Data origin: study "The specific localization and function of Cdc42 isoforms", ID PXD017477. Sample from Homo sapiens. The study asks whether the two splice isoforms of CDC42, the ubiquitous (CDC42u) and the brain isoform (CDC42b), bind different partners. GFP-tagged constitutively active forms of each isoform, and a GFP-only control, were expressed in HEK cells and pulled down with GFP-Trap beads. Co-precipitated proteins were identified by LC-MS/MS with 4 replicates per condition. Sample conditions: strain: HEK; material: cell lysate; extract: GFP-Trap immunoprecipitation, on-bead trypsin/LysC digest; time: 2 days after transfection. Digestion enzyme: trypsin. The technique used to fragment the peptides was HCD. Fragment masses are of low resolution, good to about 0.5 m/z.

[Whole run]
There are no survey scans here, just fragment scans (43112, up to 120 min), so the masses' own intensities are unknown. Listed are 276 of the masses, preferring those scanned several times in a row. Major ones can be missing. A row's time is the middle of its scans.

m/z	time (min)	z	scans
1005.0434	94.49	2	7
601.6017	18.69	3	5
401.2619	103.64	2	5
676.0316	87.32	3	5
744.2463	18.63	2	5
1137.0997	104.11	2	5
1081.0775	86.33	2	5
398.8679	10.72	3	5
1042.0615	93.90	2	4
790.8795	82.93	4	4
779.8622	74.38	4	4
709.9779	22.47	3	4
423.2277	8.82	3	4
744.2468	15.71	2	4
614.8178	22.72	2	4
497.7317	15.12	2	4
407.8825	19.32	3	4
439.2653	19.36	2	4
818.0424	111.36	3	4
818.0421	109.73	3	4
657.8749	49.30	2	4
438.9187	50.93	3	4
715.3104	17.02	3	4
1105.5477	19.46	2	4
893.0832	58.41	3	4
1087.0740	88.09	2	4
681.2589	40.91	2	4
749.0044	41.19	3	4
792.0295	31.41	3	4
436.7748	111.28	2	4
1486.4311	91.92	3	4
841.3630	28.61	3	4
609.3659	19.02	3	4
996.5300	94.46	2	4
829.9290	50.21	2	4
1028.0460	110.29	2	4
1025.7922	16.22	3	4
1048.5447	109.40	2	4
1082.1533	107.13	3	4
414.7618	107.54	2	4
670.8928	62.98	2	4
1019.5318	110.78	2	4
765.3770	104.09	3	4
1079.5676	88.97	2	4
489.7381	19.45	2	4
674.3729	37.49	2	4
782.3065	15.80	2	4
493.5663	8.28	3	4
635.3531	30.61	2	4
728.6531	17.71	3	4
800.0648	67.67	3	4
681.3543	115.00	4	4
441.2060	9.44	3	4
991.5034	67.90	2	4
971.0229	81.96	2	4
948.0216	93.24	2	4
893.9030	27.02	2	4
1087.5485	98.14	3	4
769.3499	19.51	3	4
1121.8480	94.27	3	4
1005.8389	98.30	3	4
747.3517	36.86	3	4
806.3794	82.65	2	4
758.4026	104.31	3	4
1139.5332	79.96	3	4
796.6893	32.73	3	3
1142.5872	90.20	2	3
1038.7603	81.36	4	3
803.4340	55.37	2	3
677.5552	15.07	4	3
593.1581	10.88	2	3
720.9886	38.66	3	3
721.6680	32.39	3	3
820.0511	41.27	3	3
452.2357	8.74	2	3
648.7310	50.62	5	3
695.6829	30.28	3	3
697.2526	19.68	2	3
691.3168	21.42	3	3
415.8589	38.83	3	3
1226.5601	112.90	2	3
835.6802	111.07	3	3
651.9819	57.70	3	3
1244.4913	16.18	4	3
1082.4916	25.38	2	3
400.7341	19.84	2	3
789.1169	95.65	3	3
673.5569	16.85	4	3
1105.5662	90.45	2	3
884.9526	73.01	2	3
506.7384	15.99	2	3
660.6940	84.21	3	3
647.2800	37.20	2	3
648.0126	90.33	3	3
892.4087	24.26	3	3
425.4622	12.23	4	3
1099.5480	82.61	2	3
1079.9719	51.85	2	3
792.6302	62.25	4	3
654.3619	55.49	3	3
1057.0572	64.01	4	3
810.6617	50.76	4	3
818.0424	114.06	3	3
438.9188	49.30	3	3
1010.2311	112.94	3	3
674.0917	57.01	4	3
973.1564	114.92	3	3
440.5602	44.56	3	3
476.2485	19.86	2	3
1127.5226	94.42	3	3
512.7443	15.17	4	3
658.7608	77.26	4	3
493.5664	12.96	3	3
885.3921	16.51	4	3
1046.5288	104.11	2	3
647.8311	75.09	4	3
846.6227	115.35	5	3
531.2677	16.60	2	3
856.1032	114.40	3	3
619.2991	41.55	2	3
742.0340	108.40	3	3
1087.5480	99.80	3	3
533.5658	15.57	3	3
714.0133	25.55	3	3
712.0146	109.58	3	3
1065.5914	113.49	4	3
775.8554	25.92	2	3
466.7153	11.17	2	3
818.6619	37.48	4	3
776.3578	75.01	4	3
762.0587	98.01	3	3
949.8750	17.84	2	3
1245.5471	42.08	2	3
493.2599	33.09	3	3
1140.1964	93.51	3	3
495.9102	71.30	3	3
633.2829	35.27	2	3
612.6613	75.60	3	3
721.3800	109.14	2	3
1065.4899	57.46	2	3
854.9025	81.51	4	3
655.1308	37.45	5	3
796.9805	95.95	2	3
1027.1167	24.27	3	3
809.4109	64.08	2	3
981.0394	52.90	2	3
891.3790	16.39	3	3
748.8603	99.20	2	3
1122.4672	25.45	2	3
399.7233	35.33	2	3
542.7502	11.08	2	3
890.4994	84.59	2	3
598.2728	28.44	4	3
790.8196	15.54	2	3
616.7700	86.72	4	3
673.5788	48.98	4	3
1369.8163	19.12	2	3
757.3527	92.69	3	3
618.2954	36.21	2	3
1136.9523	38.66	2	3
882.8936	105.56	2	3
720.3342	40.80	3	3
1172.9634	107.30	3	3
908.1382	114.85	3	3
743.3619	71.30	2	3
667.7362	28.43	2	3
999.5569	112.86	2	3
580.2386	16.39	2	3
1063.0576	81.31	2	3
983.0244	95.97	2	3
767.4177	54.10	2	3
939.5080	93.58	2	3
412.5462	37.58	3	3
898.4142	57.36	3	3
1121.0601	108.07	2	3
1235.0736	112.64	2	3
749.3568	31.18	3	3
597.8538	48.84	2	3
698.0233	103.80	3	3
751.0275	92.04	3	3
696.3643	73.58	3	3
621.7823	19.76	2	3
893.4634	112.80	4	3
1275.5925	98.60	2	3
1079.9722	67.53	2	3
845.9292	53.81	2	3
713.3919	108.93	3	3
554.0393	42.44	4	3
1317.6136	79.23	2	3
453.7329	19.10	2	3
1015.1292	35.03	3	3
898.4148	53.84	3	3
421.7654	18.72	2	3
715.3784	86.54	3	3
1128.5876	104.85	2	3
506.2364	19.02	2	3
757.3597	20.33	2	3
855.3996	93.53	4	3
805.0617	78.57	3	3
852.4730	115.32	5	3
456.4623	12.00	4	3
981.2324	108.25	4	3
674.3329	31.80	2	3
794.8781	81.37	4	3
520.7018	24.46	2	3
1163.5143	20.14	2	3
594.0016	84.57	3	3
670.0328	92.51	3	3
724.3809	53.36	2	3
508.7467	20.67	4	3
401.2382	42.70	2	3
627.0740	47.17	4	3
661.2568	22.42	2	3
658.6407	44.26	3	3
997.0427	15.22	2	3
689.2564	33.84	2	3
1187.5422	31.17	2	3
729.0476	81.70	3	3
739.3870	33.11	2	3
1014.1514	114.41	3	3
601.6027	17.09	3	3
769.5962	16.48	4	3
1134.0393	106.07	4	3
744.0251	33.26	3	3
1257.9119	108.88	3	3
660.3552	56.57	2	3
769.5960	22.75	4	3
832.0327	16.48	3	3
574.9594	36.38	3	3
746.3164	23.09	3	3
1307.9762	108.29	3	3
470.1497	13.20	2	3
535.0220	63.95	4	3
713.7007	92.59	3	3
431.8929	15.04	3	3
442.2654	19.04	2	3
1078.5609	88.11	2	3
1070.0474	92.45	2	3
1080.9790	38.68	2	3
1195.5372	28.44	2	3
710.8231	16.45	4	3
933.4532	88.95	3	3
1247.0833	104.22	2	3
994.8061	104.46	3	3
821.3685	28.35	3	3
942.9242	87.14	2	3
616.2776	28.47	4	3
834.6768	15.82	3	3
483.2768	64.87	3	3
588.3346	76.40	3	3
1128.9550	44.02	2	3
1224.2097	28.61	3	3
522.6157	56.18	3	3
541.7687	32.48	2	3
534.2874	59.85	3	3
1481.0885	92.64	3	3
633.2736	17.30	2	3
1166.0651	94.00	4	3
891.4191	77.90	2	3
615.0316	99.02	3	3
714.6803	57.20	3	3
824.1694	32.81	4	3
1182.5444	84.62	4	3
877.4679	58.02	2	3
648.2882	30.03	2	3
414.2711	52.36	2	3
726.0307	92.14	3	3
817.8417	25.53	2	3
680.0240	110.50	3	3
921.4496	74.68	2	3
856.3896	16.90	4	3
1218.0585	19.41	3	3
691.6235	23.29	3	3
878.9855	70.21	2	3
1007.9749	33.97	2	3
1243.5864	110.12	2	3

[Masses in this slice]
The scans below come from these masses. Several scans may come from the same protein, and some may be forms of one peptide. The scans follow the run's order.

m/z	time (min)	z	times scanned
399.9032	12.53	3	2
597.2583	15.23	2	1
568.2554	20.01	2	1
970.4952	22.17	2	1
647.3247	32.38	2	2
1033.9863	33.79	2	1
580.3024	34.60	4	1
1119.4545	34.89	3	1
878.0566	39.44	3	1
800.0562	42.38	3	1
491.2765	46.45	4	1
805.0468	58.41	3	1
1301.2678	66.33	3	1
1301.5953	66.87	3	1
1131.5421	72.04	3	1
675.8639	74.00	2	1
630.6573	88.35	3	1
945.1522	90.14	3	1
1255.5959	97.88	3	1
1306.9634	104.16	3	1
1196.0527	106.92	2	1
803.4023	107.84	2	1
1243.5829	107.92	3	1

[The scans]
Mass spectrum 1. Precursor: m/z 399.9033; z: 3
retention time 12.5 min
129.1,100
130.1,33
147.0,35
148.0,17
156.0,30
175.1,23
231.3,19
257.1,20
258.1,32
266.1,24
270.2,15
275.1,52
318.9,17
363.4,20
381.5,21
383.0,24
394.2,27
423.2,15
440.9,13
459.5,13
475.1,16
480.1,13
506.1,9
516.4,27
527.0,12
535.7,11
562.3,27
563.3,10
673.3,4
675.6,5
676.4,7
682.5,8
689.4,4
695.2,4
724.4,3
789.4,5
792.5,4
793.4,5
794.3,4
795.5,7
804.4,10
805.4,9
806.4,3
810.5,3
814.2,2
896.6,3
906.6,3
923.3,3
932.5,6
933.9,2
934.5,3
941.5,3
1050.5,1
Peak annotations: 129.1 = y1-H2O+ | 147.0 = y1+ | 257.1 = y2-H2O+ | 258.1 = y2-NH3+ | 266.1 = b2+ | 275.1 = y2+ | 318.9 = b5++ | 394.2 = b3+ | 475.1 = y4+ | 506.1 = b4-NH3+ | 535.7 = y9++ | 562.3 = y5+ | 563.3 = y5+ 13C | 792.5 = b7-H2O+ | 793.4 = b7-NH3+ | 804.4 = y7+ | 810.5 = b7+ | 932.5 = y8+
Likeliest peptide: KHKELSSLQK
ID confidence: firm
Not ruled out: -
Source protein: Centrosomal protein of 44 kDa (CEP44, Q9C0F1)

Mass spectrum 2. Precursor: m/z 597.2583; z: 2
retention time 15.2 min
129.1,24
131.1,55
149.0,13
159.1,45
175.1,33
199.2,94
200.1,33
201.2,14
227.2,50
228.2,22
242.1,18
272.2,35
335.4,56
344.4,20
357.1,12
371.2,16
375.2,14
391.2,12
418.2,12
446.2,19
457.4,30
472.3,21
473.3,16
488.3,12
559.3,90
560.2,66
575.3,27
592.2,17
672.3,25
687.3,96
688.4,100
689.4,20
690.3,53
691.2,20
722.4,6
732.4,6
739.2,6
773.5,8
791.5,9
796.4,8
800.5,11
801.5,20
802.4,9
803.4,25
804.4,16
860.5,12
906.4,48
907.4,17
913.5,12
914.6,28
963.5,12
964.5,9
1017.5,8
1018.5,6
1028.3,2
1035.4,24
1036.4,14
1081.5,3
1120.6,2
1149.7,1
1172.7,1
Peak annotations: 131.1 = a2+ | 159.1 = b2+ | 175.1 = y1+ | 357.1 = y3-H2O+ | 375.2 = y3+ | 391.2 = b4+ | 446.2 = y4+ | 575.3 = y5+ | 672.3 = y6-H2O+ | 690.3 = y6+ | 691.2 = y6+ 13C | 803.4 = y7+ | 804.4 = y7+ 13C | 906.4 = y8+ | 907.4 = y8+ 13C | 1017.5 = y9-H2O+ | 1035.4 = y9+ | 1036.4 = y9+ 13C
Likeliest peptide: SAECIDEAAER
ID confidence: good
Not ruled out: -
Source protein: Xaa-Arg dipeptidase (PM20D2, Q8IYS1)

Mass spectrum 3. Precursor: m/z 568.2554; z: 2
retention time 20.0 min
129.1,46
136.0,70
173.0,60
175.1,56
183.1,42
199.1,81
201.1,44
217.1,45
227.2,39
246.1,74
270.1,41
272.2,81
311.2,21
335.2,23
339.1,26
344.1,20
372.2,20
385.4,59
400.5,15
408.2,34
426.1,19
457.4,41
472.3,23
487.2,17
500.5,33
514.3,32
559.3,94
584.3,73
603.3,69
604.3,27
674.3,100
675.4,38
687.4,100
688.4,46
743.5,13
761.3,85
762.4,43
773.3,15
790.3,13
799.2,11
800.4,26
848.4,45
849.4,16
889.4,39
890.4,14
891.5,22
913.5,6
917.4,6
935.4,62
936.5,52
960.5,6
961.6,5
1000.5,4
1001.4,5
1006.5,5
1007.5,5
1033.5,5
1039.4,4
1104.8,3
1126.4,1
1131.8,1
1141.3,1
Peak annotations: 173.0 = a2+ | 175.1 = y1+ | 183.1 = b2-H2O+ | 201.1 = b2+ | 270.1 = b3-H2O+ | 272.2 = y2+ | 372.2 = y7-H2O++ | 385.4 = y3+ | 559.3 = precursor-H2O++ | 603.3 = y5+ | 604.3 = y5+ 13C | 674.3 = y6+ | 675.4 = y6+ 13C | 761.3 = y7+ | 762.4 = y7+ 13C | 848.4 = y8+ | 849.4 = y8+ 13C | 917.4 = y9-H2O+ | 935.4 = y9+ | 1006.5 = y10+
Likeliest peptide: EASSSACDLPR
ID confidence: good
Not ruled out: -
Source protein: 2-aminoethanethiol dioxygenase (ADO, Q96SZ5)

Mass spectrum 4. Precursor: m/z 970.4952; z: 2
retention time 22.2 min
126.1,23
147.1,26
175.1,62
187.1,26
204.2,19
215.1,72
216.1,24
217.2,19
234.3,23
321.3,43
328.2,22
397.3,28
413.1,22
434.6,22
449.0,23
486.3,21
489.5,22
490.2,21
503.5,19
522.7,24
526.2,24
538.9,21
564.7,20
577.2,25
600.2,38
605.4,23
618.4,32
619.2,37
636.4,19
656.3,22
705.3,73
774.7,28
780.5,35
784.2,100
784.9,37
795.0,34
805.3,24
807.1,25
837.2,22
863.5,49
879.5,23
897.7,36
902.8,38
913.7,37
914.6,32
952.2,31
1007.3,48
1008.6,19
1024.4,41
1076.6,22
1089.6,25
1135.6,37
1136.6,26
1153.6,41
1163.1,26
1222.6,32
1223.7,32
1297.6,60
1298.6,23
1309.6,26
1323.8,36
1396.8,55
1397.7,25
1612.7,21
Peak annotations: 147.1 = y1+ | 187.1 = a2+ | 215.1 = b2+ | 234.3 = y2+ | 321.3 = y3+ | 328.2 = b3+ | 397.3 = b4-H2O+ | 526.2 = b5-H2O+ | 618.4 = y6+ | 705.3 = y7+ | 805.3 = b8+ | 807.1 = y16++ | 863.5 = y17++ | 897.7 = b18++ | 1089.6 = b11-H2O+ | 1135.6 = y11+ | 1136.6 = y11+ 13C | 1222.6 = y12+ | 1309.6 = y13+ | 1396.8 = y14+ | 1397.7 = y14+ 13C | 1612.7 = y16+
Likeliest peptide: TLLSESSSQSSKSPSLSSK
ID confidence: firm
Not ruled out: -
Source protein: Ubiquitin carboxyl-terminal hydrolase 24 (USP24, Q9UPU5)

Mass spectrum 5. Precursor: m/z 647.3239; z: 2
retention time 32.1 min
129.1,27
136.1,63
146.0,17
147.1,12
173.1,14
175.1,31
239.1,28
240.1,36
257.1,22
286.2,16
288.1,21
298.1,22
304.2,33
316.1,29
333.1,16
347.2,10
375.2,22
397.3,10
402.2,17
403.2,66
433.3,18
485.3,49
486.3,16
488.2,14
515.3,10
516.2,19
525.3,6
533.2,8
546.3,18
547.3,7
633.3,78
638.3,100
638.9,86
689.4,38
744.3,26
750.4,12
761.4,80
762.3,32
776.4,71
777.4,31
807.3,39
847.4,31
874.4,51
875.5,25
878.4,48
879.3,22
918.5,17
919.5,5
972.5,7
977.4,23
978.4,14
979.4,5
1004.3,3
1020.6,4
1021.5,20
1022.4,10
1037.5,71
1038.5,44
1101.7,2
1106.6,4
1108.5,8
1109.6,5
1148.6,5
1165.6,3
Peak annotations: 136.1 = imm Y | 175.1 = y1+ | 239.1 = b2-H2O+ | 240.1 = b2-NH3+ | 257.1 = b2+ | 286.2 = y2-H2O+ | 304.2 = y2+ | 402.2 = b3-H2O+ | 403.2 = b3-NH3+ | 433.3 = y3+ | 515.3 = b4-H2O+ | 516.2 = b4-NH3+ | 533.2 = b4+ | 546.3 = y4+ | 547.3 = y4+ 13C | 633.3 = y5+ | 638.3 = precursor-H2O++ | 744.3 = y6-NH3+ | 761.4 = y6+ | 762.3 = y6+ 13C | 874.4 = y7+ | 875.5 = y7+ 13C | 972.5 = b8-H2O+ | 1020.6 = y8-NH3+ | 1037.5 = y8+ | 1038.5 = y8+ 13C | 1148.6 = y9-NH3+ | 1165.6 = y9+
Likeliest peptide: QQYLQSIEER
ID confidence: firm
Not ruled out: -
Source protein: Succinate dehydrogenase [ubiquinone] iron-sulfur subunit, mitochondrial (SDHB, P21912)

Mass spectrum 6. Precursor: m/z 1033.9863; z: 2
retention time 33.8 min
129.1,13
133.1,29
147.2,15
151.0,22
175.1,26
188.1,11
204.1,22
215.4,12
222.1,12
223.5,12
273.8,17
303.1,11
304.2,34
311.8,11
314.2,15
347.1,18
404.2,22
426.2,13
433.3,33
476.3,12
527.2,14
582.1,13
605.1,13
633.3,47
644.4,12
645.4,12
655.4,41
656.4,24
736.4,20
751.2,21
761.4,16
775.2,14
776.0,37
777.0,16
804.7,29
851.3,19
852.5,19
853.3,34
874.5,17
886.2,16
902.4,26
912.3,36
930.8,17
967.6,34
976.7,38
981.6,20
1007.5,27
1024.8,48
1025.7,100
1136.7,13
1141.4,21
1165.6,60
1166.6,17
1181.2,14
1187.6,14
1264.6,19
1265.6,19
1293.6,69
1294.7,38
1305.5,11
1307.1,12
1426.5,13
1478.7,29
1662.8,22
Relative to scan 5, this peptide measures about 773.32 Da heavier. The peaks in common include that scan's y1+, y2+, y3+, y5+, y6+, y7+ and y9+.
Peak annotations: 175.1 = y1+ | 304.2 = y2+ | 314.2 = b3-H2O+ | 433.3 = y3+ | 633.3 = y5+ | 761.4 = y6+ | 804.7 = y13++ | 874.5 = y7+ | 902.4 = b8+ | 912.3 = y15++ | 967.6 = y16-H2O++ | 976.7 = y16++ | 1024.8 = precursor-H2O++ | 1165.6 = y9+ | 1166.6 = y9+ 13C | 1293.6 = y10+ | 1294.7 = y10+ 13C | 1478.7 = y12+
Likeliest peptide: DESQEGKQQYLQSIEER
ID confidence: firm
Not ruled out: -
Source protein: Succinate dehydrogenase [ubiquinone] iron-sulfur subunit, mitochondrial (SDHB, P21912)

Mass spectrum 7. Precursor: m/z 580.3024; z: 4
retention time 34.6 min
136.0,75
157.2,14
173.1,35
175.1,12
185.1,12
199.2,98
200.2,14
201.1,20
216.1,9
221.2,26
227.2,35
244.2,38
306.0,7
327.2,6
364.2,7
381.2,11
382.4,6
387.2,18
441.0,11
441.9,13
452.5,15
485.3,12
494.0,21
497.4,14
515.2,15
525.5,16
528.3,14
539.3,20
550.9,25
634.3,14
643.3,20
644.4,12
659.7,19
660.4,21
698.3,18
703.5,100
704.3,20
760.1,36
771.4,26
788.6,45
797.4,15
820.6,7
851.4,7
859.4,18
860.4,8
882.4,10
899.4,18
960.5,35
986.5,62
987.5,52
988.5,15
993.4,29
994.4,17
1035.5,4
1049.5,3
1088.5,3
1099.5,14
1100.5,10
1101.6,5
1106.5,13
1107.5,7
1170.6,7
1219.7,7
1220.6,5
Peak annotations: 199.2 = a2+ | 227.2 = b2+ | 244.2 = y2+ | 364.2 = y3-NH3+ | 381.2 = y3+ | 494.0 = y8++ | 528.3 = y4+ | 539.3 = b11++ | 643.3 = y5+ | 660.4 = b6-H2O+ or y19+++ | 698.3 = y20+++ | 771.4 = y6+ | 882.4 = y7-NH3+ | 899.4 = y7+ | 960.5 = b19-H2O++ | 986.5 = y8+ | 1049.5 = a11+ | 1099.5 = y9+ | 1100.5 = y9+ 13C | 1170.6 = y10+ | 1219.7 = b13+ | 1220.6 = b13+ 13C
Likeliest peptide: IILNSHSPAGSAAISQQDFHPK
ID confidence: firm
Not ruled out: -
Source protein: Ubiquitin carboxyl-terminal hydrolase 24 (USP24, Q9UPU5)

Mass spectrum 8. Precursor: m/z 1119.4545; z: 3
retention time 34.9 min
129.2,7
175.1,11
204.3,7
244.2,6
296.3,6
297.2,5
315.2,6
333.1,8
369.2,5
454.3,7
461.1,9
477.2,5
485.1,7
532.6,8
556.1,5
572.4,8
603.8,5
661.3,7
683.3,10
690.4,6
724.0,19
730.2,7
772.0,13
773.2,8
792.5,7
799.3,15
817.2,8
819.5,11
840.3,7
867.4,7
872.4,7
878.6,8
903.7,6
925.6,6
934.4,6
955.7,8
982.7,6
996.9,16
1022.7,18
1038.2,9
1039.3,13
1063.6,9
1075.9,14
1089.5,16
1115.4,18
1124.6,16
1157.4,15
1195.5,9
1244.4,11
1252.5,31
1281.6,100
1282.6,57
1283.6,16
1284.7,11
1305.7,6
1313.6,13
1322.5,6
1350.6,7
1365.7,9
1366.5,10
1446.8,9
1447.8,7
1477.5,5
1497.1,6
Peak annotations: 129.2 = y1-H2O+ | 204.3 = y2+ | 244.2 = b3+ | 315.2 = y3-H2O+ | 333.1 = y3+ | 461.1 = y4+ | 485.1 = b6-H2O+ | 572.4 = b7-H2O+ | 661.3 = b8+ | 683.3 = y14++ | 690.4 = y7+ | 730.2 = b9-H2O+ | 819.5 = y8+ | 903.7 = b18++ | 934.4 = y9+ | 1124.6 = y11+ | 1195.5 = y12+ | 1252.5 = y13+ | 1365.7 = y14+ | 1366.5 = y14+ 13C
Likeliest peptide: EGGGDSSASSPTEEEQEQGEIGACSDEGTAQEGK
ID confidence: good
Not ruled out: -
Source protein: MARCKS-related protein (MARCKSL1, P49006)

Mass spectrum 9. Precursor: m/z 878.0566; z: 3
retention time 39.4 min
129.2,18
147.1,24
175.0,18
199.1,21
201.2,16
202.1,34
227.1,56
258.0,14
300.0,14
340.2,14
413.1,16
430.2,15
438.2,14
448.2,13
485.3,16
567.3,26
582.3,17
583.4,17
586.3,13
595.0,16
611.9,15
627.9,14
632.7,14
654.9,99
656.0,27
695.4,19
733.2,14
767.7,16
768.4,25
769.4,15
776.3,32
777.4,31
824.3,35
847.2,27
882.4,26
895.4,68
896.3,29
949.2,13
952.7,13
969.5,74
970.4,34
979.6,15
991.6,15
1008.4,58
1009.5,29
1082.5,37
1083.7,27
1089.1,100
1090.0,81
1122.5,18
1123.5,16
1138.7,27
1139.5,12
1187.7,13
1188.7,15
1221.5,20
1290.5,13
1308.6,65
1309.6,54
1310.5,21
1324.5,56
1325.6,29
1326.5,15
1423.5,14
Peak annotations: 147.1 = y1+ | 202.1 = b2+ | 438.2 = b4+ | 448.2 = b8++ | 485.3 = y8++ | 567.3 = b5+ | 654.9 = y11++ | 695.4 = b6+ | 768.4 = y6+ | 769.4 = y6+ 13C | 776.3 = b14++ | 824.3 = b7+ | 882.4 = y7+ | 895.4 = b8+ | 896.3 = b8+ 13C | 969.5 = y8+ or y17++ | 1008.4 = b9+ | 1009.5 = b9+ 13C | 1082.5 = y9+ | 1089.1 = y19-H2O++ | 1122.5 = b10+ | 1308.6 = y11+ | 1309.6 = y11+ 13C | 1324.5 = b12+ | 1325.6 = b12+ 13C | 1423.5 = y12+
Likeliest peptide: NSVHEQEAINSDPELSNCENFQK
ID confidence: good
Not ruled out: -
Source protein: Spindle and kinetochore-associated protein 3 (SKA3, Q8IX90)

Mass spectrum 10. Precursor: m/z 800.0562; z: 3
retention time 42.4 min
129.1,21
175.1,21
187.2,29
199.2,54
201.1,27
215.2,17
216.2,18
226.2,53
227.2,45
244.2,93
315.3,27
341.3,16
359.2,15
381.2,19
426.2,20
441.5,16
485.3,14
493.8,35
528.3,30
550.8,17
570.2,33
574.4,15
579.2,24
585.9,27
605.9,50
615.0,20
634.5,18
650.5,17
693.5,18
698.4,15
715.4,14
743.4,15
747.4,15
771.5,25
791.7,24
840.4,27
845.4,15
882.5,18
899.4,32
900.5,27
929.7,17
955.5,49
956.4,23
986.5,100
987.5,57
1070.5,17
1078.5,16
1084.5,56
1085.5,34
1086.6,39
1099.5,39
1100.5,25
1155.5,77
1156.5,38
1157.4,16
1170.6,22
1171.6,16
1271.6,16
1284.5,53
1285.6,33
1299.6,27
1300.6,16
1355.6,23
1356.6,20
Compared with scan 7, the neutral mass is about 79.97 Da heavier. Recurring here: scan 7's y3+, y4+, y6+, y7+, y8+, y8++, y9+ and y10+. Shifted by that mass, divided by the ion's charge: scan 7's b11++ to 579.2, b13+ to 1299.6.
Peak annotations: 129.1 = y1-H2O+ | 199.2 = a2+ | 226.2 = y2-H2O+ | 244.2 = y2+ | 381.2 = y3+ | 493.8 = y8++ | 528.3 = y4+ | 574.4 = y16+++ | 579.2 = b11++ | 585.9 = y10++ | 605.9 = b12-H2O++ | 615.0 = b12++ | 650.5 = b13++ | 693.5 = y13++ | 747.4 = b7-H3PO4+ | 771.5 = y6+ | 845.4 = b7+ | 882.5 = y7-NH3+ | 899.4 = y7+ | 929.7 = y17++ | 986.5 = y8+ | 987.5 = y8+ 13C | 1070.5 = b10+ | 1086.6 = y20++ | 1099.5 = y9+ | 1100.5 = y9+ 13C | 1170.6 = y10+ | 1171.6 = y10+ 13C | 1299.6 = b13+ | 1300.6 = b13+ 13C
Likeliest peptide: IILNSHS[+79.9663]PAGSAAISQQDFHPK
ID confidence: fair
Not ruled out: IILNS[+79.9663]HSPAGSAAISQQDFHPK, speculative
The doubt is over which residue is modified.
Source protein: Ubiquitin carboxyl-terminal hydrolase 24 (USP24, Q9UPU5)

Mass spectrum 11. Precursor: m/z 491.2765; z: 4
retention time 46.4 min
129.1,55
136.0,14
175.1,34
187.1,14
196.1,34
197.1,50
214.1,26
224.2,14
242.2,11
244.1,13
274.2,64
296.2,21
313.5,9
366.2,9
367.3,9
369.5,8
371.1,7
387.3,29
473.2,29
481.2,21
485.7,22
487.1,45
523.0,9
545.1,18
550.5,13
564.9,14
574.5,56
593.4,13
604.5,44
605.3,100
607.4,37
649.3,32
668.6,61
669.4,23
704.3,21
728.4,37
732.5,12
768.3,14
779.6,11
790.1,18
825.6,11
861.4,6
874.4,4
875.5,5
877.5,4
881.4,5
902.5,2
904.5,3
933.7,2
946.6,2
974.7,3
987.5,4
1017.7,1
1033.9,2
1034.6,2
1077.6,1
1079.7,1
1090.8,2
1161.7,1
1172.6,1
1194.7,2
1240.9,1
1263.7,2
Peak annotations: 136.0 = imm Y | 175.1 = y1+ | 214.1 = a2+ | 224.2 = b2-H2O+ | 242.2 = b2+ | 274.2 = y2+ | 296.2 = b3-NH3+ | 366.2 = b4-H2O+ | 387.3 = y3+ | 473.2 = y4-NH3+ | 481.2 = b5-H2O+ | 487.1 = precursor-H2O++++ | 523.0 = y9++ | 574.5 = y15+++ | 604.5 = y10++ | 605.3 = y5+ | 668.6 = y11++ | 704.3 = y6+ | 728.4 = b13-H2O++ or b13-NH3++ | 732.5 = y12++ | 779.6 = b14-H2O++ | 790.1 = y13++ | 825.6 = y14++ | 861.4 = y15++ | 874.4 = y8+
Likeliest peptide: QIAADKQYK[+42.0470]GIVDCIVR
ID confidence: tentative
Not ruled out: -
Source protein: ADP/ATP translocase 3 (SLC25A6, P12236), if the peptide is right

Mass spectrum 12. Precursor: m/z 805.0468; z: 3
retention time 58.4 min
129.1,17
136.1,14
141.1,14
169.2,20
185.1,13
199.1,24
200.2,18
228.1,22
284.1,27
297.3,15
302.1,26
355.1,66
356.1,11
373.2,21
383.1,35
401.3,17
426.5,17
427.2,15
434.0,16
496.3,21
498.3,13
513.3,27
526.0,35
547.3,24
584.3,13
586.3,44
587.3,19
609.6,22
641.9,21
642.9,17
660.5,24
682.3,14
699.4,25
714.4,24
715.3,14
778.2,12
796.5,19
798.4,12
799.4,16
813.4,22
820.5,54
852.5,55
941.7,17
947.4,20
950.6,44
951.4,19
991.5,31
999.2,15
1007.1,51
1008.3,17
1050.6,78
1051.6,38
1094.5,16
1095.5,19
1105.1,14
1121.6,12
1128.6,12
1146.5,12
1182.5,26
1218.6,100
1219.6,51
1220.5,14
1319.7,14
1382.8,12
Peak annotations: 129.1 = y1-H2O+ | 284.1 = b3-H2O+ | 302.1 = b3+ | 373.2 = a4+ | 383.1 = b4-H2O+ | 401.3 = b4+ | 496.3 = b5-H2O+ | 498.3 = y4+ | 526.0 = y9++ | 660.5 = y12++ | 682.3 = b13++ | 798.4 = y14++ | 799.4 = precursor-H2O+++ | 852.5 = y7+ | 947.4 = b9+ | 950.6 = y17++ | 1007.1 = y18++ | 1050.6 = y9+ | 1051.6 = y9+ 13C | 1094.5 = b10+ | 1105.1 = y20-H2O++ | 1121.6 = y10+ | 1218.6 = y11+ | 1219.6 = y11+ 13C | 1319.7 = y12+
Likeliest peptide: EGDVLSNCEFTPAPTPQEHLTK
ID confidence: good
Not ruled out: -
Source protein: Tetratricopeptide repeat protein 27 (TTC27, Q6P3X3)

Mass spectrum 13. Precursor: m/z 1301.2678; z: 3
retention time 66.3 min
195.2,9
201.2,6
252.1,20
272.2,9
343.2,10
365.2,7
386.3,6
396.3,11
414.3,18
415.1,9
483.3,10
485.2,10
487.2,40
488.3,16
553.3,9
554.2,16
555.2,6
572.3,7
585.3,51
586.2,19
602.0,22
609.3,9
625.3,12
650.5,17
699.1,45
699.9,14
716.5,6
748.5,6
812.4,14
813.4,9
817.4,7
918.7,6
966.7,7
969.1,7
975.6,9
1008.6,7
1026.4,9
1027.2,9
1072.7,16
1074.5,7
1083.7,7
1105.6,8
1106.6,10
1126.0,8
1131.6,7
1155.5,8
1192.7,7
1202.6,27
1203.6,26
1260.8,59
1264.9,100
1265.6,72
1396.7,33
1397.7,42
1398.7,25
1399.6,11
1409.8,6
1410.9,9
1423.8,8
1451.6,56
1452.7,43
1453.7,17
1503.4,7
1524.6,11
Peak annotations: 272.2 = b3+ | 343.2 = b4+ | 386.3 = a5+ | 396.3 = b5-H2O+ | 414.3 = b5+ | 485.2 = b6+ | 488.3 = y4+ | 553.3 = y9++ | 554.2 = b7-H2O+ | 555.2 = b7-H2O+ 13C | 572.3 = b7+ | 585.3 = y5+ | 586.2 = y5+ 13C | 602.0 = y10++ | 625.3 = b8-H2O+ | 650.5 = y11++ | 699.1 = y12++ | 748.5 = y6+ | 1008.6 = y8+ | 1083.7 = b11+ | 1105.6 = y9+ | 1202.6 = y10+ | 1396.7 = y12+
Likeliest peptide: AAEAAASAYYNPGNPHNVYMPTSQPPPPPYYPPEDK
ID confidence: good
Not ruled out: -
Source protein: WW domain-binding protein 2 (WBP2, Q969T9)

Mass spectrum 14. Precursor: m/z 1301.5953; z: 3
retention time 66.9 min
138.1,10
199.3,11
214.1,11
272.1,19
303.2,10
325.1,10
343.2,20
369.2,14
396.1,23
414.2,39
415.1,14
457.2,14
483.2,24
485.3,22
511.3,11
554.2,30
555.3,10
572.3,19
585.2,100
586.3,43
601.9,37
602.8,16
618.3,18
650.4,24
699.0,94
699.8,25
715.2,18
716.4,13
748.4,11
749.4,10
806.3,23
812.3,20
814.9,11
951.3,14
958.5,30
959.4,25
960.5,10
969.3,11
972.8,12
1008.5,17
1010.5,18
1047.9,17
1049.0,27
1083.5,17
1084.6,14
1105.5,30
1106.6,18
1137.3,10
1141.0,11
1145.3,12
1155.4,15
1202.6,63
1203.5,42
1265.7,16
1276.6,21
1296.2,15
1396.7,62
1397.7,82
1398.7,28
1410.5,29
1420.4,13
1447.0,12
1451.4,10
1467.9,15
Against scan 13, the neutral mass is about 0.98 Da heavier. The peaks in common include that scan's y6+, y8+, y9+, y10+, y10++, y11++, y12+ and y12++.
Peak annotations: 272.1 = b3+ | 325.1 = b4-H2O+ | 343.2 = b4+ | 414.2 = b5+ | 415.1 = b5+ 13C | 485.3 = b6+ | 554.2 = b7-H2O+ | 555.3 = b7-H2O+ 13C | 572.3 = b7+ | 585.2 = y5+ | 586.3 = y5+ 13C | 601.9 = y10++ | 650.4 = y11++ | 699.0 = y12++ | 748.4 = y6+ | 806.3 = b9+ | 969.3 = b10+ | 1008.5 = y8+ | 1047.9 = b20++ | 1083.5 = b11+ | 1084.6 = b11+ 13C | 1105.5 = y9+ | 1106.6 = y9+ 13C | 1202.6 = y10+ | 1203.5 = y10+ 13C | 1276.6 = y22++ | 1396.7 = y12+ | 1467.9 = y26++
Likeliest peptide: AAEAAASAYYNPGNPHN[+0.9840]VYMPTSQPPPPPYYPPEDK
ID confidence: tentative
Not ruled out: AAEAAASAYYNPGNPHNVYMPTSQ[+0.9840]PPPPPYYPPEDK, speculative; AAEAAASAYYNPGN[+0.9840]PHNVYMPTSQPPPPPYYPPEDK, speculative
The doubt is over which residue is modified.
Source protein: WW domain-binding protein 2 (WBP2, Q969T9), if the peptide is right

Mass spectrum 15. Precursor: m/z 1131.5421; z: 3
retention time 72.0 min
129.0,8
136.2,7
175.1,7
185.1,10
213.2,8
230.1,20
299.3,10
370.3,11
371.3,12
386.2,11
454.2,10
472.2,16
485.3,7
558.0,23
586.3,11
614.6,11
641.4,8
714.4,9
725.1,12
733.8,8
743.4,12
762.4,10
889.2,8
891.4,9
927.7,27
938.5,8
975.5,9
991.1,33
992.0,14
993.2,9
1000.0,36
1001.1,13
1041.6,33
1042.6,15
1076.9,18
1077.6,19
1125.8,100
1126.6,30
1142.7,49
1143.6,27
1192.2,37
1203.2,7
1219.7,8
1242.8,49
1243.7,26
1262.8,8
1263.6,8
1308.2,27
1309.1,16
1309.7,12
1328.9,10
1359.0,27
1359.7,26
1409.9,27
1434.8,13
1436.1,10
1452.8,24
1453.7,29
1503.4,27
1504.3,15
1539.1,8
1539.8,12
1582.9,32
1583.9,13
Peak annotations: 175.1 = y1+ | 213.2 = b2-NH3+ | 230.1 = b2+ | 299.3 = b3-H2O+ | 370.3 = b4-H2O+ | 386.2 = y4+ | 472.2 = b5-NH3+ | 558.0 = y11++ | 586.3 = y18+++ | 614.6 = y12++ | 762.4 = y24+++ | 891.4 = b9-H2O+ | 991.1 = y21++ | 1041.6 = y22++ | 1076.9 = y23++ | 1125.8 = precursor-H2O+++ | 1142.7 = y24++ | 1192.2 = y25++ | 1242.8 = y26++ | 1308.2 = y27++ | 1359.0 = y28++ | 1452.8 = y30++ | 1503.4 = y31++ | 1539.1 = y32++
Likeliest peptide: QTSATSTTMTVMATGAPCSAGPLLGPSMAREPGGR
ID confidence: good
Not ruled out: -
Source protein: Host cell factor 1 (HCFC1, P51610)

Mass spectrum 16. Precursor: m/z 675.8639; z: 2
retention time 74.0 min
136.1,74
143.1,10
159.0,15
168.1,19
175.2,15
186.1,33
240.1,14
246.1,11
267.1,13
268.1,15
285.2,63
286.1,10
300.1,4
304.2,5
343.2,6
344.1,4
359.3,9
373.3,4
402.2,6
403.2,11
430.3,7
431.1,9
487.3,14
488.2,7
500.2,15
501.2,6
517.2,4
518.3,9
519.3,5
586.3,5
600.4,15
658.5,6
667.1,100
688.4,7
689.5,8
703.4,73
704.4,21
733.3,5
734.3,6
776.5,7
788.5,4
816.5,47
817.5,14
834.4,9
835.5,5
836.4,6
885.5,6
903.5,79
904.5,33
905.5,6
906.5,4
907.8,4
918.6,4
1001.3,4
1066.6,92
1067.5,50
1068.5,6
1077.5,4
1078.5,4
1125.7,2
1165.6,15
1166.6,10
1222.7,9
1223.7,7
Peak annotations: 136.1 = imm Y | 168.1 = b2-H2O+ | 175.2 = y1+ | 186.1 = b2+ | 246.1 = y2+ | 267.1 = b3-H2O+ | 268.1 = b3-NH3+ | 285.2 = b3+ | 359.3 = y3+ | 430.3 = b4-H2O+ | 431.1 = b4-NH3+ | 487.3 = y4+ | 517.2 = b5-H2O+ | 518.3 = b5-NH3+ | 600.4 = y5+ | 667.1 = precursor-H2O++ | 703.4 = y6+ | 704.4 = y6+ 13C | 733.3 = b7-H2O+ | 734.3 = b7-NH3+ | 816.5 = y7+ | 817.5 = y7+ 13C | 836.4 = a8+ | 885.5 = y8-H2O+ | 903.5 = y8+ | 904.5 = y8+ 13C | 1066.6 = y9+ | 1067.5 = y9+ 13C | 1077.5 = a10+ | 1165.6 = y10+ | 1166.6 = y10+ 13C | 1222.7 = y11+ | 1223.7 = y11+ 13C
Likeliest peptide: QGVYSICLQLAR
ID confidence: good
Not ruled out: -
Source protein: Ubiquitin carboxyl-terminal hydrolase 24 (USP24, Q9UPU5)

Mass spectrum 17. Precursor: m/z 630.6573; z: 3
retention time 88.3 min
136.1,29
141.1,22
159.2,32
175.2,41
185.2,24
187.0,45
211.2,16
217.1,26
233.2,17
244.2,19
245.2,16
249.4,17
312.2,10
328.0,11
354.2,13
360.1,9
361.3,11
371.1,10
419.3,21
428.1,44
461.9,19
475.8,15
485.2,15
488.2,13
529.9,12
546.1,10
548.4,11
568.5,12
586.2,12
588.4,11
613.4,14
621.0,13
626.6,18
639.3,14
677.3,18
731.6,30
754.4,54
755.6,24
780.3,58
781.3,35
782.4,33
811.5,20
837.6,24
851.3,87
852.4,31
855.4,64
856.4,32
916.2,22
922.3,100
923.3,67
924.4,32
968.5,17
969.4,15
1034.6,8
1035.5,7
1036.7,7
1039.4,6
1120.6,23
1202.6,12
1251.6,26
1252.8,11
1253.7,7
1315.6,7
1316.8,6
Peak annotations: 175.2 = y1+ | 419.3 = y3+ or b7-H2O++ | 428.1 = b7++ | 461.9 = y8++ | 475.8 = b8-H2O++ | 485.2 = b8++ | 626.6 = y11++ | 639.3 = b5+ | 677.3 = y5+ | 754.4 = b6+ | 780.3 = y6+ | 781.3 = y6+ 13C | 851.3 = y7+ | 852.4 = y7+ 13C | 855.4 = b7+ | 856.4 = b7+ 13C | 922.3 = y8+ | 923.3 = y8+ 13C | 968.5 = b8+ | 1035.5 = y9+ | 1039.4 = b9+ | 1251.6 = y11+
Likeliest peptide: QRQLLDTIAACEEMLR
ID confidence: good
Not ruled out: -
Source protein: Uncharacterized protein C1orf122 (C1orf122, Q6ZSJ8)

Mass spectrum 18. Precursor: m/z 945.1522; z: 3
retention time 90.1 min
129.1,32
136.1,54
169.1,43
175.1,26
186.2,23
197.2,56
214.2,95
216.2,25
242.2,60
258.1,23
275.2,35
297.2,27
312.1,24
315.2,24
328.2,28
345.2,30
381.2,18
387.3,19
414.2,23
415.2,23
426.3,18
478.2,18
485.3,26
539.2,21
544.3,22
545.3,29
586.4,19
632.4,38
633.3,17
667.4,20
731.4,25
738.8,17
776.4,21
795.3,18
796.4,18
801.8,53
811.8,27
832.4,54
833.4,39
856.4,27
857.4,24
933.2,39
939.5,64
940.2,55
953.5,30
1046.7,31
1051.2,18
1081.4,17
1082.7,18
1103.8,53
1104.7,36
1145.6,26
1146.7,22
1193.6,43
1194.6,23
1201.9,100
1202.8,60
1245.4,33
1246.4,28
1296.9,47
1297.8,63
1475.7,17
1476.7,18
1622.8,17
Peak annotations: 129.1 = y1-H2O+ | 214.2 = a2+ | 242.2 = b2+ | 258.1 = y2-NH3+ | 275.2 = y2+ | 328.2 = b3-NH3+ | 345.2 = b3+ | 414.2 = b4-H2O+ | 632.4 = y5+ | 633.3 = y5+ 13C | 731.4 = y6+ | 738.8 = y13++ | 801.8 = y21+++ | 811.8 = y14++ | 832.4 = y7+ | 939.5 = precursor-H2O+++ | 953.5 = b9-NH3+ | 1081.4 = b10-NH3+ | 1103.8 = y19++ | 1145.6 = y10+ | 1146.7 = y10+ 13C | 1193.6 = b11-H2O+ | 1201.9 = y21++ | 1245.4 = y22++ | 1296.9 = y23++ | 1475.7 = y13+ | 1476.7 = y13+ 13C | 1622.8 = y14+
Likeliest peptide: QLCSPVDNIQIFTNDSLLTVNKDQK
ID confidence: good
Not ruled out: -
Source protein: Ubiquitin carboxyl-terminal hydrolase 24 (USP24, Q9UPU5)

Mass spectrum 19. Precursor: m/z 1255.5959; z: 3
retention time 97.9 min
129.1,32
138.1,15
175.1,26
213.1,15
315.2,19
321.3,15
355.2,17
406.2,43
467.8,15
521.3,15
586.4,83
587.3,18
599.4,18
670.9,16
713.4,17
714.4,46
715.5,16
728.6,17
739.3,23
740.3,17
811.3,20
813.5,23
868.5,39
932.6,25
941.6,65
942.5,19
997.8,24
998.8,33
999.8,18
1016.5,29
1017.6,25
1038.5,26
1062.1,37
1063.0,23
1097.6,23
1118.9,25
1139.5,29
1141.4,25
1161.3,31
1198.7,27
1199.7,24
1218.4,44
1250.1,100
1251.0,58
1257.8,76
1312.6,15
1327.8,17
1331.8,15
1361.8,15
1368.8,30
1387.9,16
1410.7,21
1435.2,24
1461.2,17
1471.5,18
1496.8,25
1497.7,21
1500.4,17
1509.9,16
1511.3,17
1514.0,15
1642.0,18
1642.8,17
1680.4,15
Peak annotations: 175.1 = y1+ | 406.2 = y3+ | 521.3 = y4+ | 739.3 = y6+ | 811.3 = b7+ | 868.5 = y7+ | 932.6 = b16-H2O++ | 941.6 = b16++ | 998.8 = y17++ | 1038.5 = y9+ | 1062.1 = b18++ | 1139.5 = y10+ | 1361.8 = y23-H2O++ | 1410.7 = b12+ | 1514.0 = b26++ | 1680.4 = b29++
Likeliest peptide: [+42.0106]-AAPEERDLTQEQTEKLLQFQDLTGIESMDQCR
ID confidence: good
Not ruled out: -
Source protein: FAS-associated factor 2 (FAF2, Q96CS3)

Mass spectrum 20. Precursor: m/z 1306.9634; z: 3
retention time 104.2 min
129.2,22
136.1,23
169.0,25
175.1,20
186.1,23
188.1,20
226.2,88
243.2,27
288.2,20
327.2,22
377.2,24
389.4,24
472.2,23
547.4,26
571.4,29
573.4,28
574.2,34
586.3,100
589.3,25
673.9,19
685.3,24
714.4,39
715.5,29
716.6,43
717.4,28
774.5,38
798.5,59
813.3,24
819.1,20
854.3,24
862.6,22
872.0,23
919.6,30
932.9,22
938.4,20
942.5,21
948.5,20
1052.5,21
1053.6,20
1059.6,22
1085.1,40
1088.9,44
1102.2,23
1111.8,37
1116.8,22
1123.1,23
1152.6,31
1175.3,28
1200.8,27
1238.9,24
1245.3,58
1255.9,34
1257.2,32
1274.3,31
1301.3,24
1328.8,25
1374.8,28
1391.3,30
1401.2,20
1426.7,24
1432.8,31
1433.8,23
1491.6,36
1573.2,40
Peak annotations: 129.2 = y1-H2O+ | 136.1 = imm Y | 169.0 = b2-NH3+ | 186.1 = b2+ | 547.4 = y4+ | 574.2 = b5+ | 774.5 = y6+ | 872.0 = b16++ | 1088.9 = y19++ | 1152.6 = b10+ | 1245.3 = y33+++ or y22-H2O++ | 1374.8 = y25-H2O++ | 1432.8 = y12+ | 1433.8 = y12+ 13C | 1491.6 = y27++ | 1573.2 = y28++ or b29++
Likeliest peptide: ANPQYTVYSQASTMSIPVAMETDGPLFEDVQMLRK isolated at M+1
ID confidence: tentative
Not ruled out: ANPQYTVYSQASTMSIPVAMETDGPLFEDVQ[+0.9840]MLRK, speculative
Deamidation and a 13C precursor both add about 1 Da.
Source protein: Serine/threonine-protein phosphatase 2A 56 kDa regulatory subunit gamma isoform (PPP2R5C, Q13362), if the peptide is right

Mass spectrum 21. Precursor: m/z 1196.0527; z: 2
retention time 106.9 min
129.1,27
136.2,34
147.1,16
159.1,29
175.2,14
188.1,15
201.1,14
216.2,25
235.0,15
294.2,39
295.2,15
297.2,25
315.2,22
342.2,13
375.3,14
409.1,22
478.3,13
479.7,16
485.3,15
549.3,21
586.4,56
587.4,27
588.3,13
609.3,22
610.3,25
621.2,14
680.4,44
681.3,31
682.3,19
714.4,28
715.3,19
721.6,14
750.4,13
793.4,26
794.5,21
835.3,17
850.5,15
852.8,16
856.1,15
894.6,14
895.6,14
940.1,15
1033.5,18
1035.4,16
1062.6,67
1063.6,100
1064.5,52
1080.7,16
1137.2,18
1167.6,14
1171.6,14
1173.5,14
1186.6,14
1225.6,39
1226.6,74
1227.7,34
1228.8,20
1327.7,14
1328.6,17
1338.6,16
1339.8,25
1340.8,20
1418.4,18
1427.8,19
Peak annotations: 129.1 = y1-H2O+ | 136.2 = imm Y | 147.1 = y1+ | 159.1 = imm W | 294.2 = y2+ | 375.3 = b4+ | 409.1 = y3+ | 609.3 = y5+ | 680.4 = y6+ | 721.6 = y13++ | 793.4 = y7+ | 894.6 = y8+ | 1062.6 = y10+ | 1186.6 = precursor-H2O++ | 1225.6 = y11+ | 1328.6 = b12+ | 1338.6 = y12+
Likeliest peptide: CSAIWSEDGCIYPATIASIDFK isolated at M+1
ID confidence: good
Not ruled out: -
Source protein: Survival motor neuron protein (SMN1, Q16637)

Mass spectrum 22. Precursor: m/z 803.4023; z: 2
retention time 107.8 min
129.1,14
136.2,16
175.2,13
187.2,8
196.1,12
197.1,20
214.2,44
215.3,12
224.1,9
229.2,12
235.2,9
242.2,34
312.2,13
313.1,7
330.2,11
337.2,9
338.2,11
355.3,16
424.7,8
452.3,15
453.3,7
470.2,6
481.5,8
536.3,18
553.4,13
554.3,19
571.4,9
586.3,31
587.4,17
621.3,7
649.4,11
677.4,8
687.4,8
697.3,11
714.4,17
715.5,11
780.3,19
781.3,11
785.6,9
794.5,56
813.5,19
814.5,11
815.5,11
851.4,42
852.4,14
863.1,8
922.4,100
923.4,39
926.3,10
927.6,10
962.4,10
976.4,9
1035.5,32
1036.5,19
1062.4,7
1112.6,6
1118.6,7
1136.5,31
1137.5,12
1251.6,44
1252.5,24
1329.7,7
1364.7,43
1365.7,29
Against scan 17, this peptide measures about 284.16 Da lighter. Shared peaks include scan 17's y1+, y5+, y6+, y7+, y8+, y9+ and y11+. Moved by the same mass: that scan's b5+ to 355.3 (b3+ here), b6+ to 470.2 (b4+ here), b7+ to 571.4 (b5+ here).
Peak annotations: 175.2 = y1+ | 214.2 = a2+ | 224.1 = b2-H2O+ | 242.2 = b2+ | 337.2 = b3-H2O+ | 338.2 = b3-NH3+ | 355.3 = b3+ | 452.3 = b4-H2O+ | 470.2 = b4+ | 553.4 = b5-H2O+ | 554.3 = b5-NH3+ | 571.4 = b5+ | 677.4 = y5+ | 780.3 = y6+ | 781.3 = y6+ 13C | 794.5 = precursor-H2O++ | 851.4 = y7+ | 852.4 = y7+ 13C | 922.4 = y8+ | 923.4 = y8+ 13C | 1035.5 = y9+ | 1036.5 = y9+ 13C | 1118.6 = y10-H2O+ | 1136.5 = y10+ | 1137.5 = y10+ 13C | 1251.6 = y11+ | 1252.5 = y11+ 13C | 1364.7 = y12+ | 1365.7 = y12+ 13C
Likeliest peptide: QLLDTIAACEEMLR
ID confidence: good
Not ruled out: -
Source protein: Uncharacterized protein C1orf122 (C1orf122, Q6ZSJ8)

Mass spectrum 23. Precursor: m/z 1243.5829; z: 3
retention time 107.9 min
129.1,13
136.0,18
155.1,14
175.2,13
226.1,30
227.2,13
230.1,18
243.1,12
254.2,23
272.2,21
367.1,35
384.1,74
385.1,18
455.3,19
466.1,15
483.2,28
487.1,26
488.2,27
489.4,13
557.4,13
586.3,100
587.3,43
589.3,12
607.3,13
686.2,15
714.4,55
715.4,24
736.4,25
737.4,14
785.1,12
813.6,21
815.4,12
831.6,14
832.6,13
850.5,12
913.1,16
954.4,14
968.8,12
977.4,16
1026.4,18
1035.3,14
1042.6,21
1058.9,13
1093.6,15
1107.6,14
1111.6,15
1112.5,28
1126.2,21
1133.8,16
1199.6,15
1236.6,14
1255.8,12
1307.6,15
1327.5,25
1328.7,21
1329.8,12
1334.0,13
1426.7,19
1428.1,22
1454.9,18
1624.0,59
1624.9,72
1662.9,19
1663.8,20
Peak annotations: 175.2 = y1+ | 230.1 = b2+ | 254.2 = y2-H2O+ | 272.2 = y2+ | 367.1 = b4-NH3+ | 384.1 = b4+ | 385.1 = b4+ 13C | 455.3 = a5+ | 466.1 = b5-NH3+ | 483.2 = b5+ | 589.3 = y5-H2O+ | 607.3 = y5+ | 736.4 = y6+ | 737.4 = y6+ 13C | 913.1 = b19++ | 977.4 = y8+ or b20++ | 1255.8 = b25++ | 1624.0 = y30++ | 1662.9 = y14+ | 1663.8 = y14+ 13C
Likeliest peptide: DNPGVPGNAGPPSHIIGDEEIPENCLEQLEMGFPR
ID confidence: good
Not ruled out: -
Source protein: Leucine-rich repeat-containing protein 41 (LRRC41, Q15345)

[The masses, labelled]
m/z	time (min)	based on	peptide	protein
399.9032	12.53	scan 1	KHKELSSLQK	CEP44
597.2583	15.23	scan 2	SAECIDEAAER	PM20D2
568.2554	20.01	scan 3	EASSSACDLPR	ADO
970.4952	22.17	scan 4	TLLSESSSQSSKSPSLSSK	USP24
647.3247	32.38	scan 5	QQYLQSIEER	SDHB
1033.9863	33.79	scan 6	DESQEGKQQYLQSIEER	SDHB
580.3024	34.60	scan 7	IILNSHSPAGSAAISQQDFHPK	USP24
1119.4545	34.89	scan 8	EGGGDSSASSPTEEEQEQGEIGACSDEGTAQEGK	MARCKSL1
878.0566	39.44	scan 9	NSVHEQEAINSDPELSNCENFQK	SKA3
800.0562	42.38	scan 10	IILNSHS[+79.9663]PAGSAAISQQDFHPK (site uncertain)	USP24
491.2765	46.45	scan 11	QIAADKQYK[+42.0470]GIVDCIVR (only a guess)	SLC25A6, if the peptide is right
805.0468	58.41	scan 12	EGDVLSNCEFTPAPTPQEHLTK	TTC27
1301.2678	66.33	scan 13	AAEAAASAYYNPGNPHNVYMPTSQPPPPPYYPPEDK	WBP2
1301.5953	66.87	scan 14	AAEAAASAYYNPGNPHN[+0.9840]VYMPTSQPPPPPYYPPEDK (uncertain)	WBP2, if the peptide is right
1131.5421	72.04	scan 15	QTSATSTTMTVMATGAPCSAGPLLGPSMAREPGGR	HCFC1
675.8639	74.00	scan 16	QGVYSICLQLAR	USP24
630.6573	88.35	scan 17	QRQLLDTIAACEEMLR	C1orf122
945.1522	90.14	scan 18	QLCSPVDNIQIFTNDSLLTVNKDQK	USP24
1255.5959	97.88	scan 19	[+42.0106]-AAPEERDLTQEQTEKLLQFQDLTGIESMDQCR	FAF2
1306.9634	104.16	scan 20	ANPQYTVYSQASTMSIPVAMETDGPLFEDVQMLRK isolated at M+1 (only a guess)	PPP2R5C, if the peptide is right
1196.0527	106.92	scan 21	CSAIWSEDGCIYPATIASIDFK isolated at M+1	SMN1
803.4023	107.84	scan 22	QLLDTIAACEEMLR	C1orf122
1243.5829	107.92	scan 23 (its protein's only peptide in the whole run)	DNPGVPGNAGPPSHIIGDEEIPENCLEQLEMGFPR	LRRC41 (rests on one peptide)

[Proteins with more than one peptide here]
- Scans 4, 7, 10, 16 and 18: 4 peptides of Ubiquitin carboxyl-terminal hydrolase 24 (USP24, Q9UPU5). These scans cover residues 993-1017, 1129-1147, 1233-1244 and 1606-1627 of its 2620 residues.
- Scans 5 and 6: 2 peptides of Succinate dehydrogenase [ubiquinone] iron-sulfur subunit, mitochondrial (SDHB, P21912). These scans cover residues 161-177 of its 280 residues.
- Scans 17 and 22: 2 peptides of Uncharacterized protein C1orf122 (C1orf122, Q6ZSJ8). These scans cover residues 51-66 of its 110 residues.